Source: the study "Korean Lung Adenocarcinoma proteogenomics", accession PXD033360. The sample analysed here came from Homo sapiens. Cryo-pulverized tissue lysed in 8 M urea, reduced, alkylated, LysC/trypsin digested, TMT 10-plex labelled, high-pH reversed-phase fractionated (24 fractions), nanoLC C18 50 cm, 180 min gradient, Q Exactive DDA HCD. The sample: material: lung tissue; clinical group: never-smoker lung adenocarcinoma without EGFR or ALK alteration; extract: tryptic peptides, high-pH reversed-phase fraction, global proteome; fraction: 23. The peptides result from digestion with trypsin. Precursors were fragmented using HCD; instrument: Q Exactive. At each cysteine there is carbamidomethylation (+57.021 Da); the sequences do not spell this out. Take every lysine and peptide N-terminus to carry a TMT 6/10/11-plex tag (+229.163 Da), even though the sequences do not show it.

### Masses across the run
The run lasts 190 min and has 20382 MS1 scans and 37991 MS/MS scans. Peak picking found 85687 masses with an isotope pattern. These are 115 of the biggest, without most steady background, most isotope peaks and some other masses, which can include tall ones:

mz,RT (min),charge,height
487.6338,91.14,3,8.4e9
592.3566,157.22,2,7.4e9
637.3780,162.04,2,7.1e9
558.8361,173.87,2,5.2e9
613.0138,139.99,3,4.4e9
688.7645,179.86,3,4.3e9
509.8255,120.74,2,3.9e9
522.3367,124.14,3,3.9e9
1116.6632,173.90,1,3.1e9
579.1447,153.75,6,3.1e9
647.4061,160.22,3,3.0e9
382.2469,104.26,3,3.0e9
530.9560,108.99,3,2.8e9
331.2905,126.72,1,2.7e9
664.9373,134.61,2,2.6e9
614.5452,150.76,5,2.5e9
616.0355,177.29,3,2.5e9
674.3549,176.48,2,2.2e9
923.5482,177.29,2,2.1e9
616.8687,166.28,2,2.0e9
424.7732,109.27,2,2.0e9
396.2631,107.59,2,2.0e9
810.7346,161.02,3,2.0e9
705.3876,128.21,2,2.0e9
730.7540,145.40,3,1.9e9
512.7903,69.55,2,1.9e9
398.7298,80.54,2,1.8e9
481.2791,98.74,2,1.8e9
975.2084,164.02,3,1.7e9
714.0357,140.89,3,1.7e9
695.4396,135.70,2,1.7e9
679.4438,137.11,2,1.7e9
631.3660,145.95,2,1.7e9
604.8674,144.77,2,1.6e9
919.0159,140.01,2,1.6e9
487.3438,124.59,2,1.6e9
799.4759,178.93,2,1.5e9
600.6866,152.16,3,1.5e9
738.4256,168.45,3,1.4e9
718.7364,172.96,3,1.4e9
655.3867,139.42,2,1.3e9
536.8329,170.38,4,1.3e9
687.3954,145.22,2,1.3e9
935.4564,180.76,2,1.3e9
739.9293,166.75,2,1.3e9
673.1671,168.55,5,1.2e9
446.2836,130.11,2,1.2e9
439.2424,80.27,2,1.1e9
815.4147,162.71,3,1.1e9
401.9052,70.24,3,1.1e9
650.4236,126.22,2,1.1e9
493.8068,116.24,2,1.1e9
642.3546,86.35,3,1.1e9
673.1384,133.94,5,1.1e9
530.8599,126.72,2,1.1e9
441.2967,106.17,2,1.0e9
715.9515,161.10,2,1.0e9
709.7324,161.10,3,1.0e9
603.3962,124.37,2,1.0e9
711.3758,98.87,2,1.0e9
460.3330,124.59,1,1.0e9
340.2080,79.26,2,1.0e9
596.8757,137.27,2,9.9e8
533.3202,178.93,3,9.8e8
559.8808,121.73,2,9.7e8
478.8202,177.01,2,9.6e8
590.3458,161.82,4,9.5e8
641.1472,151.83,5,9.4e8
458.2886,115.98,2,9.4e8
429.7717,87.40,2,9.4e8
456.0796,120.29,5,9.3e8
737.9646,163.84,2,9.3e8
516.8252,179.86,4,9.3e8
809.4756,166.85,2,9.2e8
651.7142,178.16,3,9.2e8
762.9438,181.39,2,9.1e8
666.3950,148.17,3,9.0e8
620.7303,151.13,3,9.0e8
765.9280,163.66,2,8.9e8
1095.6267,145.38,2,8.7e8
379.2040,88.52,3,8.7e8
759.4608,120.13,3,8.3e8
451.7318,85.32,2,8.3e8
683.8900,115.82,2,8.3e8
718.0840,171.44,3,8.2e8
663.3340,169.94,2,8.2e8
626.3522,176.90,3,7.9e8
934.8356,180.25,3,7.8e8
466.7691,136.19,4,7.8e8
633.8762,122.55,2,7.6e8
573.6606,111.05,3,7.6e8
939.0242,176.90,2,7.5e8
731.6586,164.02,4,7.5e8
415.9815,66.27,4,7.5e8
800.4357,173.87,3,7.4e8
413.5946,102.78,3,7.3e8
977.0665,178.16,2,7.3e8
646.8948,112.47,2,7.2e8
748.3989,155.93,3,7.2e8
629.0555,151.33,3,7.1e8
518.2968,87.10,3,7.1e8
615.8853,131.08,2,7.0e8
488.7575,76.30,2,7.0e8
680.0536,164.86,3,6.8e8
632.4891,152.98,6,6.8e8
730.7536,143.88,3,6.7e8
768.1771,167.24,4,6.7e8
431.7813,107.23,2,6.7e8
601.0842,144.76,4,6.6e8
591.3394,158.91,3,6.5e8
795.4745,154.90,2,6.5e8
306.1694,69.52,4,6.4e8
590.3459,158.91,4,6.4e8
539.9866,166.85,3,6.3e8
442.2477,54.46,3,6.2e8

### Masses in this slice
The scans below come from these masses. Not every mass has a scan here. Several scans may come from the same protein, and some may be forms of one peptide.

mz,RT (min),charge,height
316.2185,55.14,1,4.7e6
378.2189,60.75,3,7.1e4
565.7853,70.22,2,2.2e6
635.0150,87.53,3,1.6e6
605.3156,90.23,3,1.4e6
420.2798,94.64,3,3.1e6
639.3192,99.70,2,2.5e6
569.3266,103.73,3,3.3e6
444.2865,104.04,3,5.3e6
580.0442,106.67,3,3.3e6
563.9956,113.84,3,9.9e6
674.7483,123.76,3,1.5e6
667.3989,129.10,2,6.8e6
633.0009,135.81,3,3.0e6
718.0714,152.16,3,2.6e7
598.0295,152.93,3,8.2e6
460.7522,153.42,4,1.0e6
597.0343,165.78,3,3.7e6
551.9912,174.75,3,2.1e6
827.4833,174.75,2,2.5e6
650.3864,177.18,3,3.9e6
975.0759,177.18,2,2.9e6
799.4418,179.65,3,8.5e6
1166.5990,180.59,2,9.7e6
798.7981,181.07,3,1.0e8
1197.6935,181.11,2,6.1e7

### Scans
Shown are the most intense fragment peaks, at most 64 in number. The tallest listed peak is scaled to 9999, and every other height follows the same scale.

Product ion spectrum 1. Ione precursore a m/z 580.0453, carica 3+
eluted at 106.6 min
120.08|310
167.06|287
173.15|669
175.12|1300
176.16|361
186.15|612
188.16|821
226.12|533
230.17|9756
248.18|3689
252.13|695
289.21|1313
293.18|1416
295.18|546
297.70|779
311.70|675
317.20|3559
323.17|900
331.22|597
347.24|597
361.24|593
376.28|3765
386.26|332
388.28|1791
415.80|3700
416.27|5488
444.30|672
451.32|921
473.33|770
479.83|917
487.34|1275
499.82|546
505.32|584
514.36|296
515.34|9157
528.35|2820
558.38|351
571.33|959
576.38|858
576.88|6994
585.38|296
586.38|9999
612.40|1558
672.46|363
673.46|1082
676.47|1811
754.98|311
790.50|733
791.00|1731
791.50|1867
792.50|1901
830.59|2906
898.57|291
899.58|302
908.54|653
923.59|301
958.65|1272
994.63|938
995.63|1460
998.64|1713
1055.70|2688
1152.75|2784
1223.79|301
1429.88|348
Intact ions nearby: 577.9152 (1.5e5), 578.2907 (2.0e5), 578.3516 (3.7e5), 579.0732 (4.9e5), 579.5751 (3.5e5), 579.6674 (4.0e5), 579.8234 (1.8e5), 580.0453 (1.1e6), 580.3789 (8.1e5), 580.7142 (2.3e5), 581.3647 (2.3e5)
Suggested sequence: SVVAPPGAPKK
Assignment confidence: 99%
From: Eukaryotic peptide chain release factor GTP-binding subunit ERF3A (GSPT1, P15170)
Fragment ions: PGA internal = 226.12, cleaved tag = 230.17, PPG internal = 252.13, a1 = 289.21, b1 = 317.20, APPG internal = 323.17, y1 = 376.28, a2 = 388.28, y3 2+ = 415.80, b2 = 416.27, y4 2+ = 451.32, y5 2+ = 479.83, a3 = 487.34, b3 = 515.34, y6 2+ = 528.35, a4 = 558.38, y7 2+ = 576.88, b4 = 586.38, y8 2+ = 612.40, y3 = 830.59, b8 = 908.54, y5 = 958.65, y6 = 1055.70, y7 = 1152.75, y8 = 1223.79

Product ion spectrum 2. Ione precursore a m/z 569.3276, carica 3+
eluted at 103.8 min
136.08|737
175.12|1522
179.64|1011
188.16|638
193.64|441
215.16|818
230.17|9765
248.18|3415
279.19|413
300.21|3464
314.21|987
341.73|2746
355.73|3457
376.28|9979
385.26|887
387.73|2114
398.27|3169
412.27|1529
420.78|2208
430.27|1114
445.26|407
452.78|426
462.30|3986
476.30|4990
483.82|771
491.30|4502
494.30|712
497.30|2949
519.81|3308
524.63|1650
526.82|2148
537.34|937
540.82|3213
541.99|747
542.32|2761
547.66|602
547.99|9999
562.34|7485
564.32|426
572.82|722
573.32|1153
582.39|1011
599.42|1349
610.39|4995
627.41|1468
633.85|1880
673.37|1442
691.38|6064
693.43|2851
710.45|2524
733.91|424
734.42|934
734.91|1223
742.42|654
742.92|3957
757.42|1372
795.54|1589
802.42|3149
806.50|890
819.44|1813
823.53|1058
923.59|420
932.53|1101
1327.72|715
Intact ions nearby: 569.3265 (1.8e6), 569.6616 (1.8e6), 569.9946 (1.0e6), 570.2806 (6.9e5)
Suggested sequence: RAGLM(ox)LQEADK
Assignment confidence: 99%
From: Plastin-1 (PLS1, Q14651)
Fragment ions: b1 2+ = 193.64, cleaved tag = 230.17, b4 2+ = 314.21, y1 = 376.28, b5 2+ = 387.73, y2 = 491.30, b3-NH3 = 497.30, p-CH4SO 3+ = 547.99, y3 = 562.34, b8 2+ = 572.82, a4 = 599.42, b4-NH3 = 610.39, b4 = 627.41, y4-H2O = 673.37, y4 = 691.38, b5-CH4SO = 710.45, b5-NH3 = 757.42, y5-NH3 = 802.42, y5 = 819.44, b6-CH4SO = 823.53, y6 = 932.53

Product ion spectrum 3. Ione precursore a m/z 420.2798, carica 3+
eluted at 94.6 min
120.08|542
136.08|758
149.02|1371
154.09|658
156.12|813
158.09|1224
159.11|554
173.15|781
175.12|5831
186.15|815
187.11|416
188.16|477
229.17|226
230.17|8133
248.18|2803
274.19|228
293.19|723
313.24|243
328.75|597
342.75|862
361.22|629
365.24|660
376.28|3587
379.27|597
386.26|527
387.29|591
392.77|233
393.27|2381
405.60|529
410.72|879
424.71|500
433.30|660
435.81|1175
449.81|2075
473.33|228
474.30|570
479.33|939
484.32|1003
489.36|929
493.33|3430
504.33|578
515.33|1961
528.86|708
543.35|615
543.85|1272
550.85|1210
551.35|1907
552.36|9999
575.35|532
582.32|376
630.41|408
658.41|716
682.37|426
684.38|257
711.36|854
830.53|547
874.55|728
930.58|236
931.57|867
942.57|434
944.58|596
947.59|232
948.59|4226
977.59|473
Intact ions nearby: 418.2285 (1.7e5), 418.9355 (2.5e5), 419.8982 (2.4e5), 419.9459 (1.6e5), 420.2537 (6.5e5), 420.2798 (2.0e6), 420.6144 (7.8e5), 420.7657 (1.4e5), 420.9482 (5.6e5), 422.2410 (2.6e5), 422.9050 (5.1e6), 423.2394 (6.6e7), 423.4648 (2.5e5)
Suggested sequence: PKTISVR
Assignment confidence: 99%
From: Moesin (MSN, P26038)
Fragment ions: y1-NH3 = 158.09, y1 = 175.12, cleaved tag = 230.17, y2 = 274.19, b2 2+ = 342.75, y3 = 361.22, b3 2+ = 393.27, b4 2+ = 449.81, y4 = 474.30, b5-H2O 2+ = 484.32, b5 2+ = 493.33, y5 = 575.35

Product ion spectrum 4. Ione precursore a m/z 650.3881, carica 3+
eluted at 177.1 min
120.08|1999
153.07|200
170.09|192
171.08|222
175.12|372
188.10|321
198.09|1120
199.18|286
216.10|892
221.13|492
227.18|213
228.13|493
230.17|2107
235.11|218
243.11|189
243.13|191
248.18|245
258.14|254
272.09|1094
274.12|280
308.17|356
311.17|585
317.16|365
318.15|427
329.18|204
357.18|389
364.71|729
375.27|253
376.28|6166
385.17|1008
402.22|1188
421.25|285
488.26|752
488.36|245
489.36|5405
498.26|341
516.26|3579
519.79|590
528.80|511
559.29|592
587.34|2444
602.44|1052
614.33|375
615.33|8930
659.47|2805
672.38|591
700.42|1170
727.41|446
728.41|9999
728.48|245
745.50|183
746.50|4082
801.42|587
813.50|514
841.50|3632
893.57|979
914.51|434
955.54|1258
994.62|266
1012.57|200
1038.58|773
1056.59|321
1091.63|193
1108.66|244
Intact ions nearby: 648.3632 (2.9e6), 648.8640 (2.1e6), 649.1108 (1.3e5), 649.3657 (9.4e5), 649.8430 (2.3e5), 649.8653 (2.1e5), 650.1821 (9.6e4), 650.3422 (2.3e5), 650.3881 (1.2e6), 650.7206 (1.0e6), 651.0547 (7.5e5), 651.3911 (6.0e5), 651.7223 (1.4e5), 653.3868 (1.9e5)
Suggested sequence: GDNVLINTFSGLLK
Assignment confidence: 99%
From: Mitogen-activated protein kinase kinase kinase 6 (MAP3K6, O95382)
Fragment ions: Imm-F = 120.08, NT-CO internal = 188.10, NT-H2O internal = 198.09, LI-CO internal = 199.18, NT internal = 216.10, LI internal = 227.18, IN internal = 228.13, cleaved tag = 230.17, FS internal = 235.11, SGL internal = 258.14, INT-H2O internal = 311.17, INT internal = 329.18, y1 = 376.28, b2 = 402.22, y2 = 489.36, b3-H2O = 498.26, b3 = 516.26, a4 = 587.34, y3 = 602.44, b4 = 615.33, y4 = 659.47, a5 = 700.42, b5 = 728.41, y5 = 746.50, a6 = 813.50, b6 = 841.50, y6 = 893.57, b7 = 955.54, y7 = 994.62, b8-H2O = 1038.58, b8 = 1056.59, y8-NH3 = 1091.63, y8 = 1108.66

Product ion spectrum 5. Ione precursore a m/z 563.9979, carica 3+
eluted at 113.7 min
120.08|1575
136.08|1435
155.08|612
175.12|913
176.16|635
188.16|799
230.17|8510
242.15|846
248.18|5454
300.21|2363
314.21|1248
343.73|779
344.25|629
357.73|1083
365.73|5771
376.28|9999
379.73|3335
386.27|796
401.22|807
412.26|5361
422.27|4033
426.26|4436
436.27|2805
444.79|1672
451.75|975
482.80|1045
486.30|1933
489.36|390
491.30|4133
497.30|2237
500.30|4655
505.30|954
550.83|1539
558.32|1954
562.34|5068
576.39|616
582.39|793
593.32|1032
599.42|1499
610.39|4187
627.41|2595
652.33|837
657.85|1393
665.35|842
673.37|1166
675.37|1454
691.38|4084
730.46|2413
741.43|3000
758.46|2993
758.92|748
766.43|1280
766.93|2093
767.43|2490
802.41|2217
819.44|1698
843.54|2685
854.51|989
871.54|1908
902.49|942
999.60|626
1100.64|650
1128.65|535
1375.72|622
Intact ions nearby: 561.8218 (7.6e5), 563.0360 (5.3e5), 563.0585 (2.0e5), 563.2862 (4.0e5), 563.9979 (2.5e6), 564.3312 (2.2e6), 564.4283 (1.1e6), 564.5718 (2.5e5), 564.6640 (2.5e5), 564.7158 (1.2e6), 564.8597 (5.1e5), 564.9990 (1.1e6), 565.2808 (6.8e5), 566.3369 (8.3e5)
Against scan 2, this peptide measures about 15.99 Da lighter. The peaks in common include that scan's b4, b4 2+, y1, y2, y3, y4 and y5. Shifted by that mass, divided by the ion's charge: scan 2's b5 2+ to 379.73.
Suggested sequence: RAGLMLQEADK
Assignment confidence: 99%
From: Plastin-1 (PLS1, Q14651)
Fragment ions: cleaved tag = 230.17, LQ internal = 242.15, b4 2+ = 314.21, y1 = 376.28, b5 2+ = 379.73, b1 = 386.27, y5-H2O 2+ = 401.22, b6 2+ = 436.27, y2 = 491.30, b3-NH3 = 497.30, b7 2+ = 500.30, p-NH3 3+ = 558.32, y3 = 562.34, a4 = 599.42, b4-NH3 = 610.39, b4 = 627.41, b10 2+ = 657.85, y4-H2O = 673.37, y4 = 691.38, a5 = 730.46, b5-NH3 = 741.43, b5 = 758.46, y5-NH3 = 802.41, y5 = 819.44, a6 = 843.54, b6-NH3 = 854.51, b6 = 871.54, b7 = 999.60, a8 = 1100.64, b8 = 1128.65

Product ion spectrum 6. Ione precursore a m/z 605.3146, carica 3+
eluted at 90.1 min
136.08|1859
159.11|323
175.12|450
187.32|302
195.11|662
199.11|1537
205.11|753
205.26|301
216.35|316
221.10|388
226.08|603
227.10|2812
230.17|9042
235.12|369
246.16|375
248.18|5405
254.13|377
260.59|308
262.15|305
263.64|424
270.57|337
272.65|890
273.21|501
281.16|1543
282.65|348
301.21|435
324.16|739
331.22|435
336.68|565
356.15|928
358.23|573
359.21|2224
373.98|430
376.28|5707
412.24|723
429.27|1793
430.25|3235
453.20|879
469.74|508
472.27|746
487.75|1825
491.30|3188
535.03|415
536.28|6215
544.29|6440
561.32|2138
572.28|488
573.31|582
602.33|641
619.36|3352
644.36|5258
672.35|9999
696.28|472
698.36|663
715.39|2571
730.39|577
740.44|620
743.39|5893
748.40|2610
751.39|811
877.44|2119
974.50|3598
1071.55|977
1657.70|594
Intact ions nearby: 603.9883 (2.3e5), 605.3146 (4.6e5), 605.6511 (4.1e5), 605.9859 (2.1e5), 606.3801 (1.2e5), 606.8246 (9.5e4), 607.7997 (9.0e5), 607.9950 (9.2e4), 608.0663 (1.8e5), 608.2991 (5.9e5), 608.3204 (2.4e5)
Suggested sequence: EANQAPPEEQDK
Assignment confidence: 99%
From: Alpha-N-acetylgalactosaminide alpha-2,6-sialyltransferase 1 (ST6GALNAC1, Q9NSC7)
Fragment ions: PP internal = 195.11, PE-CO internal = 199.11, PE internal = 227.10, cleaved tag = 230.17, PPE internal = 324.16, a1 = 331.22, PEE internal = 356.15, b1 = 359.21, y1 = 376.28, b2-H2O = 412.24, b2 = 430.25, PPEE internal = 453.20, y6 2+ = 487.75, y2 = 491.30, y7 2+ = 536.28, b3 = 544.29, y3-NH3 = 602.33, y3 = 619.36, a4 = 644.36, b4 = 672.35, PPEEQD internal = 696.28, a5 = 715.39, y4-H2O = 730.39, b5 = 743.39, y4 = 748.40, y5 = 877.44, y6 = 974.50, y7 = 1071.55

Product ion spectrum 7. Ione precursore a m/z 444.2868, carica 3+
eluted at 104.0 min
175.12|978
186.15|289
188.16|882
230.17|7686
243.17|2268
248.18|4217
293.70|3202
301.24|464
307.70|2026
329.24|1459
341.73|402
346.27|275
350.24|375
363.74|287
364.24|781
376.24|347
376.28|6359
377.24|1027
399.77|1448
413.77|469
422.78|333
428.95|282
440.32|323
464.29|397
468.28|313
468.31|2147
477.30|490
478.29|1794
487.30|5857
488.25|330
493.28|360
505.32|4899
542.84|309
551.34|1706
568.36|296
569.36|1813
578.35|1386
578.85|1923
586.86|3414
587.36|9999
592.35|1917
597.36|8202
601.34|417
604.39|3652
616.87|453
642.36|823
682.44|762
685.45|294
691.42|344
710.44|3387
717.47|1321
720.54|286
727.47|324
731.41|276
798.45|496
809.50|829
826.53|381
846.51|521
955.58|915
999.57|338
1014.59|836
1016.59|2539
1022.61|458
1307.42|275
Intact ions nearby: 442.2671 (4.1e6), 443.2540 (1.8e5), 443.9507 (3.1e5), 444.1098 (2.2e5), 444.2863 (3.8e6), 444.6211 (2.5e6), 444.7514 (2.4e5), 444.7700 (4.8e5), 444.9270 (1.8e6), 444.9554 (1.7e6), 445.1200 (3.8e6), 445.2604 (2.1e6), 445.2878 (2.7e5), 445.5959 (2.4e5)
Suggested sequence: VREIVEK
Assignment confidence: 90%
Other candidates: VRELVEK [5%]
From: Plastin-1 (PLS1, Q14651) (or a close relative)
Fragment ions (top candidate): cleaved tag = 230.17, b2 2+ = 243.17, a1 = 301.24, b3 2+ = 307.70, b1 = 329.24, b4 2+ = 364.24, y1 = 376.28, b5 2+ = 413.77, b2-NH3 = 468.31, b6 2+ = 478.29, y2 = 505.32, y3-NH3 = 587.36, b3-NH3 = 597.36, y3 = 604.39, b4-NH3 = 710.44, y4 = 717.47, b4 = 727.47, b5-NH3 = 809.50, b5 = 826.53, y5 = 846.51, b6 = 955.58

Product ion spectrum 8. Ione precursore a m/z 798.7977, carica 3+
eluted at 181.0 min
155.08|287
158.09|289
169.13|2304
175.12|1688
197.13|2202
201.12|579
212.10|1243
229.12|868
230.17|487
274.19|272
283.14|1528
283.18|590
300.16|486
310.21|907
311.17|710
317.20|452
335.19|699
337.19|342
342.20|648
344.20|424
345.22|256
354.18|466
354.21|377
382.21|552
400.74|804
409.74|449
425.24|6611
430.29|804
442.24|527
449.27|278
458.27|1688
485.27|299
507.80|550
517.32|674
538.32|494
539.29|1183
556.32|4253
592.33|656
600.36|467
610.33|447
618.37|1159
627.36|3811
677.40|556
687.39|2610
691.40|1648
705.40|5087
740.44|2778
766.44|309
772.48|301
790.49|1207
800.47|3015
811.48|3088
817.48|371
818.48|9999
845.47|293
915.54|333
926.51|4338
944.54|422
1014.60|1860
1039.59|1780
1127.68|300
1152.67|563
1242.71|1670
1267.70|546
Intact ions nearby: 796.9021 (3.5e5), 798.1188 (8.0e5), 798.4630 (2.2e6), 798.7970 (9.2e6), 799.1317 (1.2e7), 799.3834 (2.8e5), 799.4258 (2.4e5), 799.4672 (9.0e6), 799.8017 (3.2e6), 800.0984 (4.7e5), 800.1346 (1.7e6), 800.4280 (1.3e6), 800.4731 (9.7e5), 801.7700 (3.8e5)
Suggested sequence: SISTSLPVLDLIDAIAPNAVR
Assignment confidence: 99%
From: Plastin-1 (PLS1, Q14651)
Fragment ions: y1-NH3 = 158.09, PV-CO internal = 169.13, y1 = 175.12, PV internal = 197.13, IS internal = 201.12, PN internal = 212.10, LD internal = 229.12, cleaved tag = 230.17, y2 = 274.19, APN internal = 283.14, IDA internal = 300.16, LPV internal = 310.21, b1 = 317.20, LDL internal = 342.20, y3 = 345.22, APNA internal = 354.18, PNAV internal = 382.21, PVLD internal = 425.24, b2 = 430.29, y4-NH3 = 442.24, b3 = 517.32, PVLDL internal = 538.32, y5-NH3 = 539.29, y5 = 556.32, b4-H2O = 600.36, y6-NH3 = 610.33, b4 = 618.37, y6 = 627.36, a5 = 677.40, b5-H2O = 687.39, b5 = 705.40, y7 = 740.44, a6 = 790.49, b6-H2O = 800.47, y8 = 811.48, b6 = 818.48, b7 = 915.54, y9 = 926.51, b8 = 1014.60, y10 = 1039.59, b9 = 1127.68, y11 = 1152.67, b10 = 1242.71, y12 = 1267.70

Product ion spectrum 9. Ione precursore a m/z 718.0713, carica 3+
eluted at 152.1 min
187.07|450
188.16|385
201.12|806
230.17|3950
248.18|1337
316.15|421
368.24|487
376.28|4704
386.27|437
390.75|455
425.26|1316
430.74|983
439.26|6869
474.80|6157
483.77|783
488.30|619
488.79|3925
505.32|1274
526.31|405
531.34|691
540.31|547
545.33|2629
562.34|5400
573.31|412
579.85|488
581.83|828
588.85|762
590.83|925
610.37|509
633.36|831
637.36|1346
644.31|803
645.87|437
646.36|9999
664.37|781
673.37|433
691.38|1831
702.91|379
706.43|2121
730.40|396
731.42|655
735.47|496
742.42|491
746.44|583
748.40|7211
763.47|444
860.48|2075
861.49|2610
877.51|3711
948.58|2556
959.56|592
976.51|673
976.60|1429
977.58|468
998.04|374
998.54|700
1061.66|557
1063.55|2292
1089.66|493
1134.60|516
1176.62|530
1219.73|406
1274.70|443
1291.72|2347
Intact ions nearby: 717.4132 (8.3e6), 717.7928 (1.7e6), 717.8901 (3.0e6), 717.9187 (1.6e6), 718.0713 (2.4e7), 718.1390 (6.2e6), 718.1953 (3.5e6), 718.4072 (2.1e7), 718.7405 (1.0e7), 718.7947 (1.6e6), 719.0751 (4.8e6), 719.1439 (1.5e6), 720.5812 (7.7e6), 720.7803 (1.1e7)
Suggested sequence: RYTLNVLSDLGEGEK
Assignment confidence: 99%
From: Plastin-1 (PLS1, Q14651)
Fragment ions: GE internal = 187.07, LS internal = 201.12, cleaved tag = 230.17, LSD internal = 316.15, y1 = 376.28, b1 = 386.27, b5-NH3 2+ = 430.74, b5 2+ = 439.26, b6 2+ = 488.79, y2 = 505.32, b7 2+ = 545.33, y3 = 562.34, b8-H2O 2+ = 579.85, b8 2+ = 588.85, b3-NH3 = 633.36, b9-H2O 2+ = 637.36, b9 2+ = 646.36, y4-H2O = 673.37, y4 = 691.38, b10 2+ = 702.91, y5-H2O = 730.40, b11 2+ = 731.42, a4 = 735.47, b4-NH3 = 746.44, y5 = 748.40, b4 = 763.47, b5-NH3 = 860.48, y6 = 861.49, b5 = 877.51, b6-NH3 = 959.56, y7 = 976.51, a7 = 1061.66, y8 = 1063.55, b7 = 1089.66, b9-NH3 = 1274.70, b9 = 1291.72

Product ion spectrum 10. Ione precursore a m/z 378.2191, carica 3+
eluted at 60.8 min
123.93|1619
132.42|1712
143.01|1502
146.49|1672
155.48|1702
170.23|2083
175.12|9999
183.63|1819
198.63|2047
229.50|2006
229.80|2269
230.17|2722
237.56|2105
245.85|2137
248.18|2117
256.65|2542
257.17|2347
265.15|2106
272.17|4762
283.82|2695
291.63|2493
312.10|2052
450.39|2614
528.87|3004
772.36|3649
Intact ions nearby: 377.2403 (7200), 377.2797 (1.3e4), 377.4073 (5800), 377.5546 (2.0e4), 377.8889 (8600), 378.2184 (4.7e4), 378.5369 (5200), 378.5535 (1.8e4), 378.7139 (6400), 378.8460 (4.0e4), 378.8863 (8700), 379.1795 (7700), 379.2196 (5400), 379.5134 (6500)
Suggested sequence: unknown

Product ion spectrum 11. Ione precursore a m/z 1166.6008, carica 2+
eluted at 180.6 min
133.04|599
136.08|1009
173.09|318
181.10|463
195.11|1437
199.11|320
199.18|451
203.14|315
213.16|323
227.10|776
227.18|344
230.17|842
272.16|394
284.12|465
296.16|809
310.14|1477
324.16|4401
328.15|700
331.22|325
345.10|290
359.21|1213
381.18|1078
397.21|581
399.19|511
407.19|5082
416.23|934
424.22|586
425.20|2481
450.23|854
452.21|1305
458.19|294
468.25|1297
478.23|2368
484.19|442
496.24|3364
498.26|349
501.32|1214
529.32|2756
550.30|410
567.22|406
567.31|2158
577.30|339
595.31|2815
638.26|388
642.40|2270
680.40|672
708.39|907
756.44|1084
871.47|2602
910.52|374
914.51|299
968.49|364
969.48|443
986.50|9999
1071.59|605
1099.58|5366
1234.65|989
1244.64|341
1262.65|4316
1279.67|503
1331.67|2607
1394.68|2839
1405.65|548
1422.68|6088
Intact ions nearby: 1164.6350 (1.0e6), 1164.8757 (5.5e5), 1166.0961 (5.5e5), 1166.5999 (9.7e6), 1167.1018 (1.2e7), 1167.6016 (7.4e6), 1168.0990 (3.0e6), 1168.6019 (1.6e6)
Suggested sequence: EGILNDDIYCPPETAVLLA
Assignment confidence: 99%
From: Moesin (MSN, P26038)
Fragment ions: Imm-C(cam) = 133.04, Imm-Y = 136.08, TA internal = 173.09, PP internal = 195.11, PE-CO internal = 199.11, IL-CO internal = 199.18, y2 = 203.14, VL internal = 213.16, PE internal = 227.10, IL internal = 227.18, cleaved tag = 230.17, TAV internal = 272.16, PET-H2O internal = 310.14, PPE internal = 324.16, PET internal = 328.15, a1 = 331.22, NDD internal = 345.10, b1 = 359.21, PETA internal = 399.19, b2 = 416.23, PPET internal = 425.20, LNDD internal = 458.19, CPPE internal = 484.19, PPETA internal = 496.24, PETAV internal = 498.26, a3 = 501.32, b3 = 529.32, PPETAV internal = 595.31, b4 = 642.40, b5 = 756.44, b6 = 871.47, y9 = 910.52, b7-H2O = 968.49, b7-NH3 = 969.48, b7 = 986.50, a8 = 1071.59, b8 = 1099.58, a9 = 1234.65, b9-H2O = 1244.64, b9 = 1262.65, a10 = 1394.68, b10-NH3 = 1405.65, b10 = 1422.68

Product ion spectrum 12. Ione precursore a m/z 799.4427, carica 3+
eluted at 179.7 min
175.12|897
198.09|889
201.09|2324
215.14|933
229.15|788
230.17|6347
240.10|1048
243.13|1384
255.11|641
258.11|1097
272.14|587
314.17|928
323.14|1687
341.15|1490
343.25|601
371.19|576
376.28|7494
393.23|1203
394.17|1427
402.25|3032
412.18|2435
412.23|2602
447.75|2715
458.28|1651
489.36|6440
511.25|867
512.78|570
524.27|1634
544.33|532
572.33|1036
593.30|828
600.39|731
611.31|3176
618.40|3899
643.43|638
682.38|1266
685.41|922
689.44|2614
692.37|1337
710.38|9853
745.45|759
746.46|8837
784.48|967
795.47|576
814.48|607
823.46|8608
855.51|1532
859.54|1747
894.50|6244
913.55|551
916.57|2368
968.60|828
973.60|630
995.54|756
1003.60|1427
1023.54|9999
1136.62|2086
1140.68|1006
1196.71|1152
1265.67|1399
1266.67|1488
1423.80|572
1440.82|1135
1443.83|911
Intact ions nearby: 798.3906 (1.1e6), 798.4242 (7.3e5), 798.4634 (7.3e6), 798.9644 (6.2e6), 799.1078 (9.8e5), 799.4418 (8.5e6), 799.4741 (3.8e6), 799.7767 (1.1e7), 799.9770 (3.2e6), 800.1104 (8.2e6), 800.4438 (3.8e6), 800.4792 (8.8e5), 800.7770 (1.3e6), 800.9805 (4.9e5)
Suggested sequence: YMSVIAELEQSGLGAELK
Assignment confidence: 99%
From: ATP synthase mitochondrial F1 complex assembly factor 1 (ATPAF1, Q5TC12)
Fragment ions: AE internal = 201.09, EL-CO internal = 215.14, cleaved tag = 230.17, EQ-H2O internal = 240.10, EL internal = 243.13, EQ internal = 258.11, IAE internal = 314.17, LEQ internal = 371.19, y1 = 376.28, b1 = 393.23, y2 = 489.36, b2 = 524.27, b3-H2O = 593.30, y3-H2O = 600.39, b3 = 611.31, y3 = 618.40, a4 = 682.38, y4 = 689.44, b4-H2O = 692.37, b4 = 710.38, y5 = 746.46, a5 = 795.47, b5 = 823.46, y6 = 859.54, b6 = 894.50, y7 = 916.57, a7 = 995.54, y8 = 1003.60, b7 = 1023.54, b8 = 1136.62, b9 = 1265.67, b9 isotope = 1266.67

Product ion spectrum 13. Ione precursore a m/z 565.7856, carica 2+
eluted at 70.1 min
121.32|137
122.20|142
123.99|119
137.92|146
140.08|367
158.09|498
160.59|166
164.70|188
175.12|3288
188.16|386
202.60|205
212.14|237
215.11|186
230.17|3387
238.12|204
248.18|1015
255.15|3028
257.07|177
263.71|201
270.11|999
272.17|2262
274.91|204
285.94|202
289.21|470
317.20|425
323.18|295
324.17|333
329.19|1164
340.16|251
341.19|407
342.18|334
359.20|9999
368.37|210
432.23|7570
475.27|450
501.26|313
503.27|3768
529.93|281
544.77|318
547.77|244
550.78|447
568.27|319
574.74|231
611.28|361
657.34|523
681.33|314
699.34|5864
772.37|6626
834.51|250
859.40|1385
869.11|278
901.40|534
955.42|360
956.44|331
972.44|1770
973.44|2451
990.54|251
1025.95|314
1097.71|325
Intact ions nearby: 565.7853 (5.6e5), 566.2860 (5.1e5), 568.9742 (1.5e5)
Suggested sequence: SDAPGDSPR
Assignment confidence: 99%
From: Protocadherin-1 (PCDH1, Q08174)
Fragment ions: y1-NH3 = 158.09, y1 = 175.12, cleaved tag = 230.17, y2-NH3 = 255.15, PGD internal = 270.11, y2 = 272.17, a1 = 289.21, b1 = 317.20, y3-H2O = 341.19, y3-NH3 = 342.18, y3 = 359.20, b2 = 432.23, a3 = 475.27, b3 = 503.27, y6-NH3 = 611.28, b5 = 657.34, y7-H2O = 681.33, y7 = 699.34, b6 = 772.37, b7 = 859.40

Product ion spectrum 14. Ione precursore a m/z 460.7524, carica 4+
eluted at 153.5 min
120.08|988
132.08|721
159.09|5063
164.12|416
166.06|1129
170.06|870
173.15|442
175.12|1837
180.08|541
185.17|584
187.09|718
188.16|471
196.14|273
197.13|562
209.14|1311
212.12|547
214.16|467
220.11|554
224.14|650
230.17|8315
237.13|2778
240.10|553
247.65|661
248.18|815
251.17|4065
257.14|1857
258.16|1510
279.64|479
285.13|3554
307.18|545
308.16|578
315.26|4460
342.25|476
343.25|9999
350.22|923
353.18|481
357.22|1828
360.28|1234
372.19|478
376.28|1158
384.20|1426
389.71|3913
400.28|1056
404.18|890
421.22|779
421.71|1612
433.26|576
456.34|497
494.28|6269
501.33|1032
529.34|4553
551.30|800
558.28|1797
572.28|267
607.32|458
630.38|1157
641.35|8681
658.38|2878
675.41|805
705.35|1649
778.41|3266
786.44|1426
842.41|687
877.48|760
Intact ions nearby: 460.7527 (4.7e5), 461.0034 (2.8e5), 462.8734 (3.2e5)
Suggested sequence: LWEQLVHFHVM(ox)R
Assignment confidence: 99%
From: Proteasome assembly chaperone 4 (PSMG4, Q5JS54)
Fragment ions: Imm-F = 120.08, Imm-W = 159.09, y1 = 175.12, cleaved tag = 230.17, y4-CH4SO 2+ = 247.65, y2-CH4SO = 258.16, y4 2+ = 279.64, a1 = 315.26, b1 = 343.25, LVH internal = 350.22, y5 2+ = 353.18, y3-CH4SO = 357.22, VHF internal = 384.20, y6-CH4SO 2+ = 389.71, y3 = 421.22, y6 2+ = 421.71, y4-CH4SO = 494.28, a2 = 501.33, b2 = 529.34, y4 = 558.28, a3 = 630.38, y5-CH4SO = 641.35, b3 = 658.38, y5 = 705.35, y6-CH4SO = 778.41, b4 = 786.44, y6 = 842.41, y7-CH4SO = 877.48

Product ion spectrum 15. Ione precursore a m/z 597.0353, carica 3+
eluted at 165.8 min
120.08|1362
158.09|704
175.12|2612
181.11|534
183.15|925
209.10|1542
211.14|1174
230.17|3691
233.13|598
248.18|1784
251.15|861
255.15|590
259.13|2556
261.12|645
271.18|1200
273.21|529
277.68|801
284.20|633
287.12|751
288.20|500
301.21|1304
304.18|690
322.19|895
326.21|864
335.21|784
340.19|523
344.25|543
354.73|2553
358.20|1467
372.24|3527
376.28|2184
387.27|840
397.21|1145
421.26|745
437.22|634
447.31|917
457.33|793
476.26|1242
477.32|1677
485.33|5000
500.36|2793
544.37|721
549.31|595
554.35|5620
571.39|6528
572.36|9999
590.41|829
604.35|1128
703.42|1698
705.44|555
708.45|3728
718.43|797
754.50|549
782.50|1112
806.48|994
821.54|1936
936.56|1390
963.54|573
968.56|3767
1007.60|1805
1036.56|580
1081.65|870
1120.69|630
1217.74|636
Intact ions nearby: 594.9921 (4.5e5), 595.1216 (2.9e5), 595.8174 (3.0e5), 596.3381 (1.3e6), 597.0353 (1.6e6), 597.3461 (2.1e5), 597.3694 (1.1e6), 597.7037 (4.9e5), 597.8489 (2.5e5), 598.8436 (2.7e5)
Suggested sequence: AALSPLADLHALVLR
Assignment confidence: 99%
From: Hemoglobin subunit mu (HBM, Q6B0K9) (or a close relative)
Fragment ions: y1-NH3 = 158.09, y1 = 175.12, HA-CO internal = 181.11, PL-CO internal = 183.15, HA internal = 209.10, PL internal = 211.14, cleaved tag = 230.17, LH internal = 251.15, y2-NH3 = 271.18, a1 = 273.21, ALV internal = 284.20, y2 = 288.20, b1 = 301.21, LHA internal = 322.19, a2 = 344.25, y6 2+ = 354.73, b2 = 372.24, y3 = 387.27, PLAD internal = 397.21, HALV internal = 421.26, ADLH internal = 437.22, a3 = 457.33, b3 = 485.33, y4 = 500.36, a4 = 544.37, b4-H2O = 554.35, y5 = 571.39, b4 = 572.36, y6 = 708.45, a6 = 754.50, b6 = 782.50, y7 = 821.54, y8 = 936.56, b8 = 968.56, y9 = 1007.60, b9 = 1081.65, y10 = 1120.69, y11 = 1217.74

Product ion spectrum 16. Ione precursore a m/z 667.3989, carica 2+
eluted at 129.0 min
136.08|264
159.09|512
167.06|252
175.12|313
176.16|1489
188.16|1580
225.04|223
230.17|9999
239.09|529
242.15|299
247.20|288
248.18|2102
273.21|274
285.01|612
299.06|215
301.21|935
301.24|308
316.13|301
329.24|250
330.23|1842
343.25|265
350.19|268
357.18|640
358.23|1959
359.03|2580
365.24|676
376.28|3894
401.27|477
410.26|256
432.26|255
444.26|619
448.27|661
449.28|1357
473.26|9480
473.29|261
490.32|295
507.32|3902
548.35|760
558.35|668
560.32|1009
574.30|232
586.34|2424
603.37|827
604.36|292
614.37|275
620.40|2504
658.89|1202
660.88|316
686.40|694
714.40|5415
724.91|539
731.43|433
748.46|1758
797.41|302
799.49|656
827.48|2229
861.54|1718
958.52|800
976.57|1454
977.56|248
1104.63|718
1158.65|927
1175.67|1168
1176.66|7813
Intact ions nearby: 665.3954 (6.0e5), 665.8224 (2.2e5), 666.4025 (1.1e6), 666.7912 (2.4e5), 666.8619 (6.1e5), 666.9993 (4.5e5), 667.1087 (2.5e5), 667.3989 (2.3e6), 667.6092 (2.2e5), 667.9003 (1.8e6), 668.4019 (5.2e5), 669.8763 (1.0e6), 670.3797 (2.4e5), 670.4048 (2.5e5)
Suggested sequence: QDIQIMK
Assignment confidence: 99%
From: Serine protease inhibitor Kazal-type 4 (SPINK4, O60575)
Fragment ions: cleaved tag = 230.17, IQ internal = 242.15, a1 = 330.23, DIQ internal = 357.18, b1 = 358.23, y1 = 376.28, b2 = 473.26, y2 = 507.32, a3 = 558.35, b3 = 586.34, y3-NH3 = 603.37, y3 = 620.40, p-NH3 2+ = 658.89, a4 = 686.40, b4 = 714.40, y4-NH3 = 731.43, y4 = 748.46, a5 = 799.49, b5 = 827.48, y5 = 861.54, b6 = 958.52, y6 = 976.57

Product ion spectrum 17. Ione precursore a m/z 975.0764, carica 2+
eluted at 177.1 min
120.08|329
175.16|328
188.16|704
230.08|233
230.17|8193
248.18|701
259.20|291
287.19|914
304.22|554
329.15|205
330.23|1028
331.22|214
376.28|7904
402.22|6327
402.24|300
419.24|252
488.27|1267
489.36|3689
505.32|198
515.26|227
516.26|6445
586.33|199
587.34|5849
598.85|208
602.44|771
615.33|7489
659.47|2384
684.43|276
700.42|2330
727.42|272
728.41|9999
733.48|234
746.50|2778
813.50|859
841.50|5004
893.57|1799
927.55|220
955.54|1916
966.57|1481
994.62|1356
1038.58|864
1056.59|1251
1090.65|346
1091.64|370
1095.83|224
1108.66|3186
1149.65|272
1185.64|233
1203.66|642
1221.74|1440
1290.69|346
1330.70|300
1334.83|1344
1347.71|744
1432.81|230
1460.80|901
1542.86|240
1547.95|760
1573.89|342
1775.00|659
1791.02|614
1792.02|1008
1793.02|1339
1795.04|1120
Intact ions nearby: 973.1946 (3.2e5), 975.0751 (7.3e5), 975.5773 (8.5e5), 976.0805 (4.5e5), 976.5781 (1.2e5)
The same neutral mass as scan 4, in a different charge state and at about the same time. The peaks in common include scan 4's y1, y2, y3, y4, y5, y6, y7 and y8.
Suggested sequence: GDNVLINTFSGLLK
Assignment confidence: 99%
From: Mitogen-activated protein kinase kinase kinase 6 (MAP3K6, O95382)
Fragment ions: Imm-F = 120.08, DN internal = 230.08, cleaved tag = 230.17, a1 = 259.20, b1 = 287.19, DNV internal = 329.15, y1 = 376.28, b2 = 402.22, a3 = 488.27, y2 = 489.36, b3 = 516.26, a4 = 587.34, y3 = 602.44, b4 = 615.33, y4 = 659.47, a5 = 700.42, b5 = 728.41, y5 = 746.50, a6 = 813.50, b6 = 841.50, y6 = 893.57, a7 = 927.55, b7 = 955.54, p-NH3 2+ = 966.57, y7 = 994.62, b8-H2O = 1038.58, b8 = 1056.59, y8-H2O = 1090.65, y8-NH3 = 1091.64, y8 = 1108.66, b9-H2O = 1185.64, b9 = 1203.66, y9 = 1221.74, b10 = 1290.69, b11-NH3 = 1330.70, y10 = 1334.83, b11 = 1347.71, a12 = 1432.81, b12 = 1460.80, y12 = 1547.95, b13 = 1573.89

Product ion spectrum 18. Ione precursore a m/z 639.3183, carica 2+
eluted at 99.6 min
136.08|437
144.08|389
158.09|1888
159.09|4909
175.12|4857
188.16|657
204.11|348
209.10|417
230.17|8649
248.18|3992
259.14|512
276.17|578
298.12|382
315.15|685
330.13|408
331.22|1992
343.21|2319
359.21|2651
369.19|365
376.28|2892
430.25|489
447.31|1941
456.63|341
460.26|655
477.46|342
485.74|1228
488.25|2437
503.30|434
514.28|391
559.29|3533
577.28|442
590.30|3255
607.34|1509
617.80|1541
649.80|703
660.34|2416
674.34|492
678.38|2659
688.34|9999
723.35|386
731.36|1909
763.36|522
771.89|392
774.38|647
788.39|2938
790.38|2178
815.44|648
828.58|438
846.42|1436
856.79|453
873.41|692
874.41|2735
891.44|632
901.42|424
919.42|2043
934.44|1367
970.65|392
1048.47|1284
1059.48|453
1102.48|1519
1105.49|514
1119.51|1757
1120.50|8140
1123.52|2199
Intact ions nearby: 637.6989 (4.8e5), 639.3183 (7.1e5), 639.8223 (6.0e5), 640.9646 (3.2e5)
Suggested sequence: EEAEWQTR
Assignment confidence: 99%
From: Oxysterol-binding protein-related protein 2 (OSBPL2, Q9H1P3)
Fragment ions: y1-NH3 = 158.09, Imm-W = 159.09, y1 = 175.12, cleaved tag = 230.17, y2-NH3 = 259.14, y2 = 276.17, WQ internal = 315.15, EAE internal = 330.13, a1 = 331.22, b1 = 359.21, a2 = 460.26, b2 = 488.25, b3 = 559.29, y4 = 590.30, a4 = 660.34, b4 = 688.34, y6 = 790.38, a5 = 846.42, b5 = 874.41, y7-H2O = 901.42, y7 = 919.42

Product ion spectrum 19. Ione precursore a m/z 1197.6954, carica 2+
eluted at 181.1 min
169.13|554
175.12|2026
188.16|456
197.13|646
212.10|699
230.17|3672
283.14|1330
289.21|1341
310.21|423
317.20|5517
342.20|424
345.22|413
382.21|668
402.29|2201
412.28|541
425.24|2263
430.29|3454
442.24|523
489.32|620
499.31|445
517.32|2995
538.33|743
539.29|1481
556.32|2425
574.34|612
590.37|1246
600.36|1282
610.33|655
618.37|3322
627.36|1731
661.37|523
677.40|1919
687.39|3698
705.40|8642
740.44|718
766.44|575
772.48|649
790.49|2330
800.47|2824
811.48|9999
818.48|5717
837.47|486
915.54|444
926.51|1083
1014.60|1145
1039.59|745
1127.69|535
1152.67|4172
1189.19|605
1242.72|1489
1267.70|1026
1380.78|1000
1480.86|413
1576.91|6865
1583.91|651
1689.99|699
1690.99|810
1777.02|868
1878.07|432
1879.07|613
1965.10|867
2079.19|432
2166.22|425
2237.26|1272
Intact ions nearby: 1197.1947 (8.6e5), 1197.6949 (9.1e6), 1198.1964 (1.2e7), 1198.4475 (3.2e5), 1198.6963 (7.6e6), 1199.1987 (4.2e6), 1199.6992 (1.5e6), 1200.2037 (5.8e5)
Same neutral mass as scan 8, in a different charge state and at about the same time. Recurring here: scan 8's y5, y6, y7, y8, y9, y10, y11 and y12.
Suggested sequence: SISTSLPVLDLIDAIAPNAVR
Assignment confidence: 99%
From: Plastin-1 (PLS1, Q14651)
Fragment ions: PV-CO internal = 169.13, y1 = 175.12, PV internal = 197.13, PN internal = 212.10, cleaved tag = 230.17, APN internal = 283.14, a1 = 289.21, LPV internal = 310.21, b1 = 317.20, LDL internal = 342.20, y3 = 345.22, PNAV internal = 382.21, a2 = 402.29, b2-H2O = 412.28, PVLD internal = 425.24, b2 = 430.29, y4-NH3 = 442.24, a3 = 489.32, b3-H2O = 499.31, b3 = 517.32, PVLDL internal = 538.33, y5-NH3 = 539.29, y5 = 556.32, a4 = 590.37, b4-H2O = 600.36, y6-NH3 = 610.33, b4 = 618.37, y6 = 627.36, a5 = 677.40, b5-H2O = 687.39, b5 = 705.40, y7 = 740.44, a6 = 790.49, b6-H2O = 800.47, y8 = 811.48, b6 = 818.48, b7 = 915.54, y9 = 926.51, b8 = 1014.60, y10 = 1039.59, b9 = 1127.69, y11 = 1152.67, p-NH3 2+ = 1189.19, b10 = 1242.72, y12 = 1267.70, y13 = 1380.78, y15 = 1576.91, b13 = 1583.91, y16 = 1689.99, y16 isotope = 1690.99, y17 = 1777.02, y18 = 1878.07, y18 isotope = 1879.07, y19 = 1965.10

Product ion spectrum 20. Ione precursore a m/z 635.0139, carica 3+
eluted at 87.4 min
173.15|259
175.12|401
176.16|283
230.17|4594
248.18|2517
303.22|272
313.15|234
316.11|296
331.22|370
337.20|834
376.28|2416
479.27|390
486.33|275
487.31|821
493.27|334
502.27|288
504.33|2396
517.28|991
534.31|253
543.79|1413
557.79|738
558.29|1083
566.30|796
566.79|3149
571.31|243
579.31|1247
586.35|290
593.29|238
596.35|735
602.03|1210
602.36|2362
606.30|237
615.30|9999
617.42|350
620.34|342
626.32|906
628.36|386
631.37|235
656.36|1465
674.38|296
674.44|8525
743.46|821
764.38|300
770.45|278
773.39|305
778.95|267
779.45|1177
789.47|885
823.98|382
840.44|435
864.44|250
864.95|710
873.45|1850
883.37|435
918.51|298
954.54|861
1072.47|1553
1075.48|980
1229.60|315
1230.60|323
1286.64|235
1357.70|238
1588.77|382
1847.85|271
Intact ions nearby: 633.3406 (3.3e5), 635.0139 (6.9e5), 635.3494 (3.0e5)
Suggested sequence: TGERPSQEN(deam)GIQK
Assignment confidence: 99%
From: Oxysterol-binding protein-related protein 2 (OSBPL2, Q9H1P3)
Fragment ions: cleaved tag = 230.17, a1 = 303.22, PSQ internal = 313.15, b1 = 331.22, b4 2+ = 337.20, y1 = 376.28, y2-H2O = 486.33, y2-NH3 = 487.31, b7 2+ = 493.27, y2 = 504.33, b3 = 517.28, b8 2+ = 557.79, b9-H2O 2+ = 606.30, b9 2+ = 615.30, y3 = 617.42, b4-NH3 = 656.36, y4 = 674.44, b12 2+ = 764.38, y5 = 789.47, b6-NH3 = 840.44, y6 = 918.51, b9 = 1229.60, b9 isotope = 1230.60

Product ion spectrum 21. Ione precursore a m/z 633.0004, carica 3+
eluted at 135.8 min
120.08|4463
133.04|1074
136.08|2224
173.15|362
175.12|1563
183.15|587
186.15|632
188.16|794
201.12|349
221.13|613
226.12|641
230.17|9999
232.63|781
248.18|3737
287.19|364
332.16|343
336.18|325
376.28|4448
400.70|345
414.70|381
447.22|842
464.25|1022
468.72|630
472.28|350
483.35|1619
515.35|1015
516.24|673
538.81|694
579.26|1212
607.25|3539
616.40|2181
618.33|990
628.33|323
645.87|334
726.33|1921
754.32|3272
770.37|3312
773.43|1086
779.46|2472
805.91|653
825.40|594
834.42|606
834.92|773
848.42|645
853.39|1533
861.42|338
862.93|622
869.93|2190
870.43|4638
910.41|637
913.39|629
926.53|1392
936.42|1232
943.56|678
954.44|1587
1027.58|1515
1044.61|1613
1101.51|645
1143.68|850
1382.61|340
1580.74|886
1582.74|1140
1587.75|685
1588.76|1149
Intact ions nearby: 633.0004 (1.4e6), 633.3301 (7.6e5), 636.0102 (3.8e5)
Suggested sequence: GCCFVTFYTRK
Assignment confidence: 99%
From: CUGBP Elav-like family member 1 (CELF1, Q92879) (or a close relative)
Fragment ions: Imm-F = 120.08, Imm-C(cam) = 133.04, Imm-Y = 136.08, VT internal = 201.12, cleaved tag = 230.17, b1 = 287.19, y1 = 376.28, b2 = 447.22, y5 2+ = 472.28, y2-NH3 = 515.35, a3 = 579.26, b3 = 607.25, y3-NH3 = 616.40, y8 2+ = 645.87, a4 = 726.33, b4 = 754.32, y4-NH3 = 779.46, y10 2+ = 805.91, a5 = 825.40, b5 = 853.39, y5-NH3 = 926.53, b6-H2O = 936.42, y5 = 943.56, b6 = 954.44, y6-NH3 = 1027.58, y6 = 1044.61, b7 = 1101.51, y7 = 1143.68

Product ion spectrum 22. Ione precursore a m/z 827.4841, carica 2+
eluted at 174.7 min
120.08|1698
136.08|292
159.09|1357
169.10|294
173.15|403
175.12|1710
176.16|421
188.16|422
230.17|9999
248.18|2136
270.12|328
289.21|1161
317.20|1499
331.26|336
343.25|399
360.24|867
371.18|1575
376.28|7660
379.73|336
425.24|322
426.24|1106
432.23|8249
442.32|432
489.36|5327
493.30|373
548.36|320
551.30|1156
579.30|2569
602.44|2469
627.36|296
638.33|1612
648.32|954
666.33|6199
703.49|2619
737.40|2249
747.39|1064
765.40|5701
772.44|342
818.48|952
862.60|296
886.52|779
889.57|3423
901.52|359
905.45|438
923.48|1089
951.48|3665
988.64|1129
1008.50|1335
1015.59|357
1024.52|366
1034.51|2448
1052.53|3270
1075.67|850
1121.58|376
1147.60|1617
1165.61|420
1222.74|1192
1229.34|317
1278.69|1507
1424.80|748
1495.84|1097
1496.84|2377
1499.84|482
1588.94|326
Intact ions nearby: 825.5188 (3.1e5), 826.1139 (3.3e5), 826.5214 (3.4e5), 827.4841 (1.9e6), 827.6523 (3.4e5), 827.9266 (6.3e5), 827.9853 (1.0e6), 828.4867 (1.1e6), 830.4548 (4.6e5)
Suggested sequence: SDFSVWTILK
Assignment confidence: 99%
From: Oxysterol-binding protein-related protein 2 (OSBPL2, Q9H1P3)
Fragment ions: Imm-F = 120.08, Imm-W = 159.09, cleaved tag = 230.17, a1 = 289.21, b1 = 317.20, y1 = 376.28, b2 = 432.23, y2 = 489.36, a3 = 551.30, b3 = 579.30, y3 = 602.44, a4 = 638.33, b4-H2O = 648.32, b4 = 666.33, y4 = 703.49, a5 = 737.40, b5-H2O = 747.39, b5 = 765.40, p-H2O 2+ = 818.48, y5 = 889.57, a6 = 923.48, b6 = 951.48, y6 = 988.64, b7-H2O = 1034.51, b7 = 1052.53, y7 = 1075.67, b8-H2O = 1147.60, b8 = 1165.61, y8 = 1222.74, b9 = 1278.69

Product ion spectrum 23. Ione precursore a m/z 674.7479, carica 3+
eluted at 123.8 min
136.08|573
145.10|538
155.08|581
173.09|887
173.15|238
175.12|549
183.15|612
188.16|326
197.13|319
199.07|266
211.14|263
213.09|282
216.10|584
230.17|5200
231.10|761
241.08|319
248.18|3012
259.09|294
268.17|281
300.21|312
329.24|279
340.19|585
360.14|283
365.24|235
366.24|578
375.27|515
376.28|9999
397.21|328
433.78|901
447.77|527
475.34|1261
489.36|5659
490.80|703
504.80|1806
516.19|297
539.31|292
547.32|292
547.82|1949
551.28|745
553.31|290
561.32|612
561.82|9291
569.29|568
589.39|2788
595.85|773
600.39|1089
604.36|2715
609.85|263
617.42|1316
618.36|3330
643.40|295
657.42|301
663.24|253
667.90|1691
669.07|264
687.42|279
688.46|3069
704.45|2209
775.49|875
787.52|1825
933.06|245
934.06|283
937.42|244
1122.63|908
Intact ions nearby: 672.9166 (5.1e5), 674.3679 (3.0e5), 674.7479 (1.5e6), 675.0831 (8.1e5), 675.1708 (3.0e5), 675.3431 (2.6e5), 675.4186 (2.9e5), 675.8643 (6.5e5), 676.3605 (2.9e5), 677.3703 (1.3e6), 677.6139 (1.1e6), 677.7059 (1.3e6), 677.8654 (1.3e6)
Suggested sequence: KGSYNNIVVNVK
Assignment confidence: 99%
From: Laminin subunit alpha-2 (LAMA2, P24043)
Fragment ions: Imm-Y = 136.08, cleaved tag = 230.17, b3 2+ = 366.24, y1 = 376.28, b4 2+ = 447.77, y2 = 475.34, b5 2+ = 504.80, b6-NH3 2+ = 553.31, b6 2+ = 561.82, y3 = 589.39, b7-NH3 2+ = 609.85, b7 2+ = 618.36, b8 2+ = 667.90, p-NH3 3+ = 669.07, y4 = 688.46, y5 = 787.52, b6 = 1122.63

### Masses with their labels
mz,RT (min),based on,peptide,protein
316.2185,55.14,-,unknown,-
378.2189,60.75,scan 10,unknown,-
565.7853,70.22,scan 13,SDAPGDSPR,PCDH1
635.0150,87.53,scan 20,TGERPSQEN(deam)GIQK,OSBPL2
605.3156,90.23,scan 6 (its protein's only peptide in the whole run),EANQAPPEEQDK,ST6GALNAC1 (rests on one peptide)
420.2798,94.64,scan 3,PKTISVR,MSN
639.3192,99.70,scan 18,EEAEWQTR,OSBPL2
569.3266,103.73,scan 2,RAGLM(ox)LQEADK,PLS1
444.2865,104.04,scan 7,VREIVEK,PLS1 (or a close relative)
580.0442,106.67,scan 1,SVVAPPGAPKK,GSPT1
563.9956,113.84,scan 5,RAGLMLQEADK,PLS1
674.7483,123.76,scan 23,KGSYNNIVVNVK,LAMA2
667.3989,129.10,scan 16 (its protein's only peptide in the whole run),QDIQIMK,SPINK4 (rests on one peptide)
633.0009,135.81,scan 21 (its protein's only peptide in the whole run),GCCFVTFYTRK,CELF1 (or a close relative) (rests on one peptide)
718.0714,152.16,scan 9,RYTLNVLSDLGEGEK,PLS1
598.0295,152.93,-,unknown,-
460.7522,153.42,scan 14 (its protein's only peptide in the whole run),LWEQLVHFHVM(ox)R,PSMG4 (rests on one peptide)
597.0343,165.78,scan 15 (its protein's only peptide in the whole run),AALSPLADLHALVLR,HBM (or a close relative) (rests on one peptide)
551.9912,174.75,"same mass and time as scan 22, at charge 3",SDFSVWTILK,OSBPL2
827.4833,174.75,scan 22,SDFSVWTILK,OSBPL2
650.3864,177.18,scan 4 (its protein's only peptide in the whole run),GDNVLINTFSGLLK,MAP3K6 (rests on one peptide)
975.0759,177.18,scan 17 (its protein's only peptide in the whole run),GDNVLINTFSGLLK,MAP3K6 (rests on one peptide)
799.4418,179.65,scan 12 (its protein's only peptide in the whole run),YMSVIAELEQSGLGAELK,ATPAF1 (rests on one peptide)
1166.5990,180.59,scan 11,EGILNDDIYCPPETAVLLA,MSN
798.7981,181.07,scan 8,SISTSLPVLDLIDAIAPNAVR,PLS1
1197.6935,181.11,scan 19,SISTSLPVLDLIDAIAPNAVR,PLS1

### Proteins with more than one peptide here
- Scans 2, 5, 7, 8, 9 and 19: 4 peptides of Plastin-1 (PLS1, Q14651). These scans cover residues 52-58, 334-344, 502-516 and 546-566 of its 629 residues. 1 of the peptides could also come from a close relative.
- Scans 3 and 11: 2 peptides of Moesin (MSN, P26038). These scans cover residues 2-8 and 108-126 of its 577 residues.
- Scans 18, 20 and 22: 3 peptides of Oxysterol-binding protein-related protein 2 (OSBPL2, Q9H1P3). These scans cover residues 47-59, 72-81 and 440-447 of its 480 residues.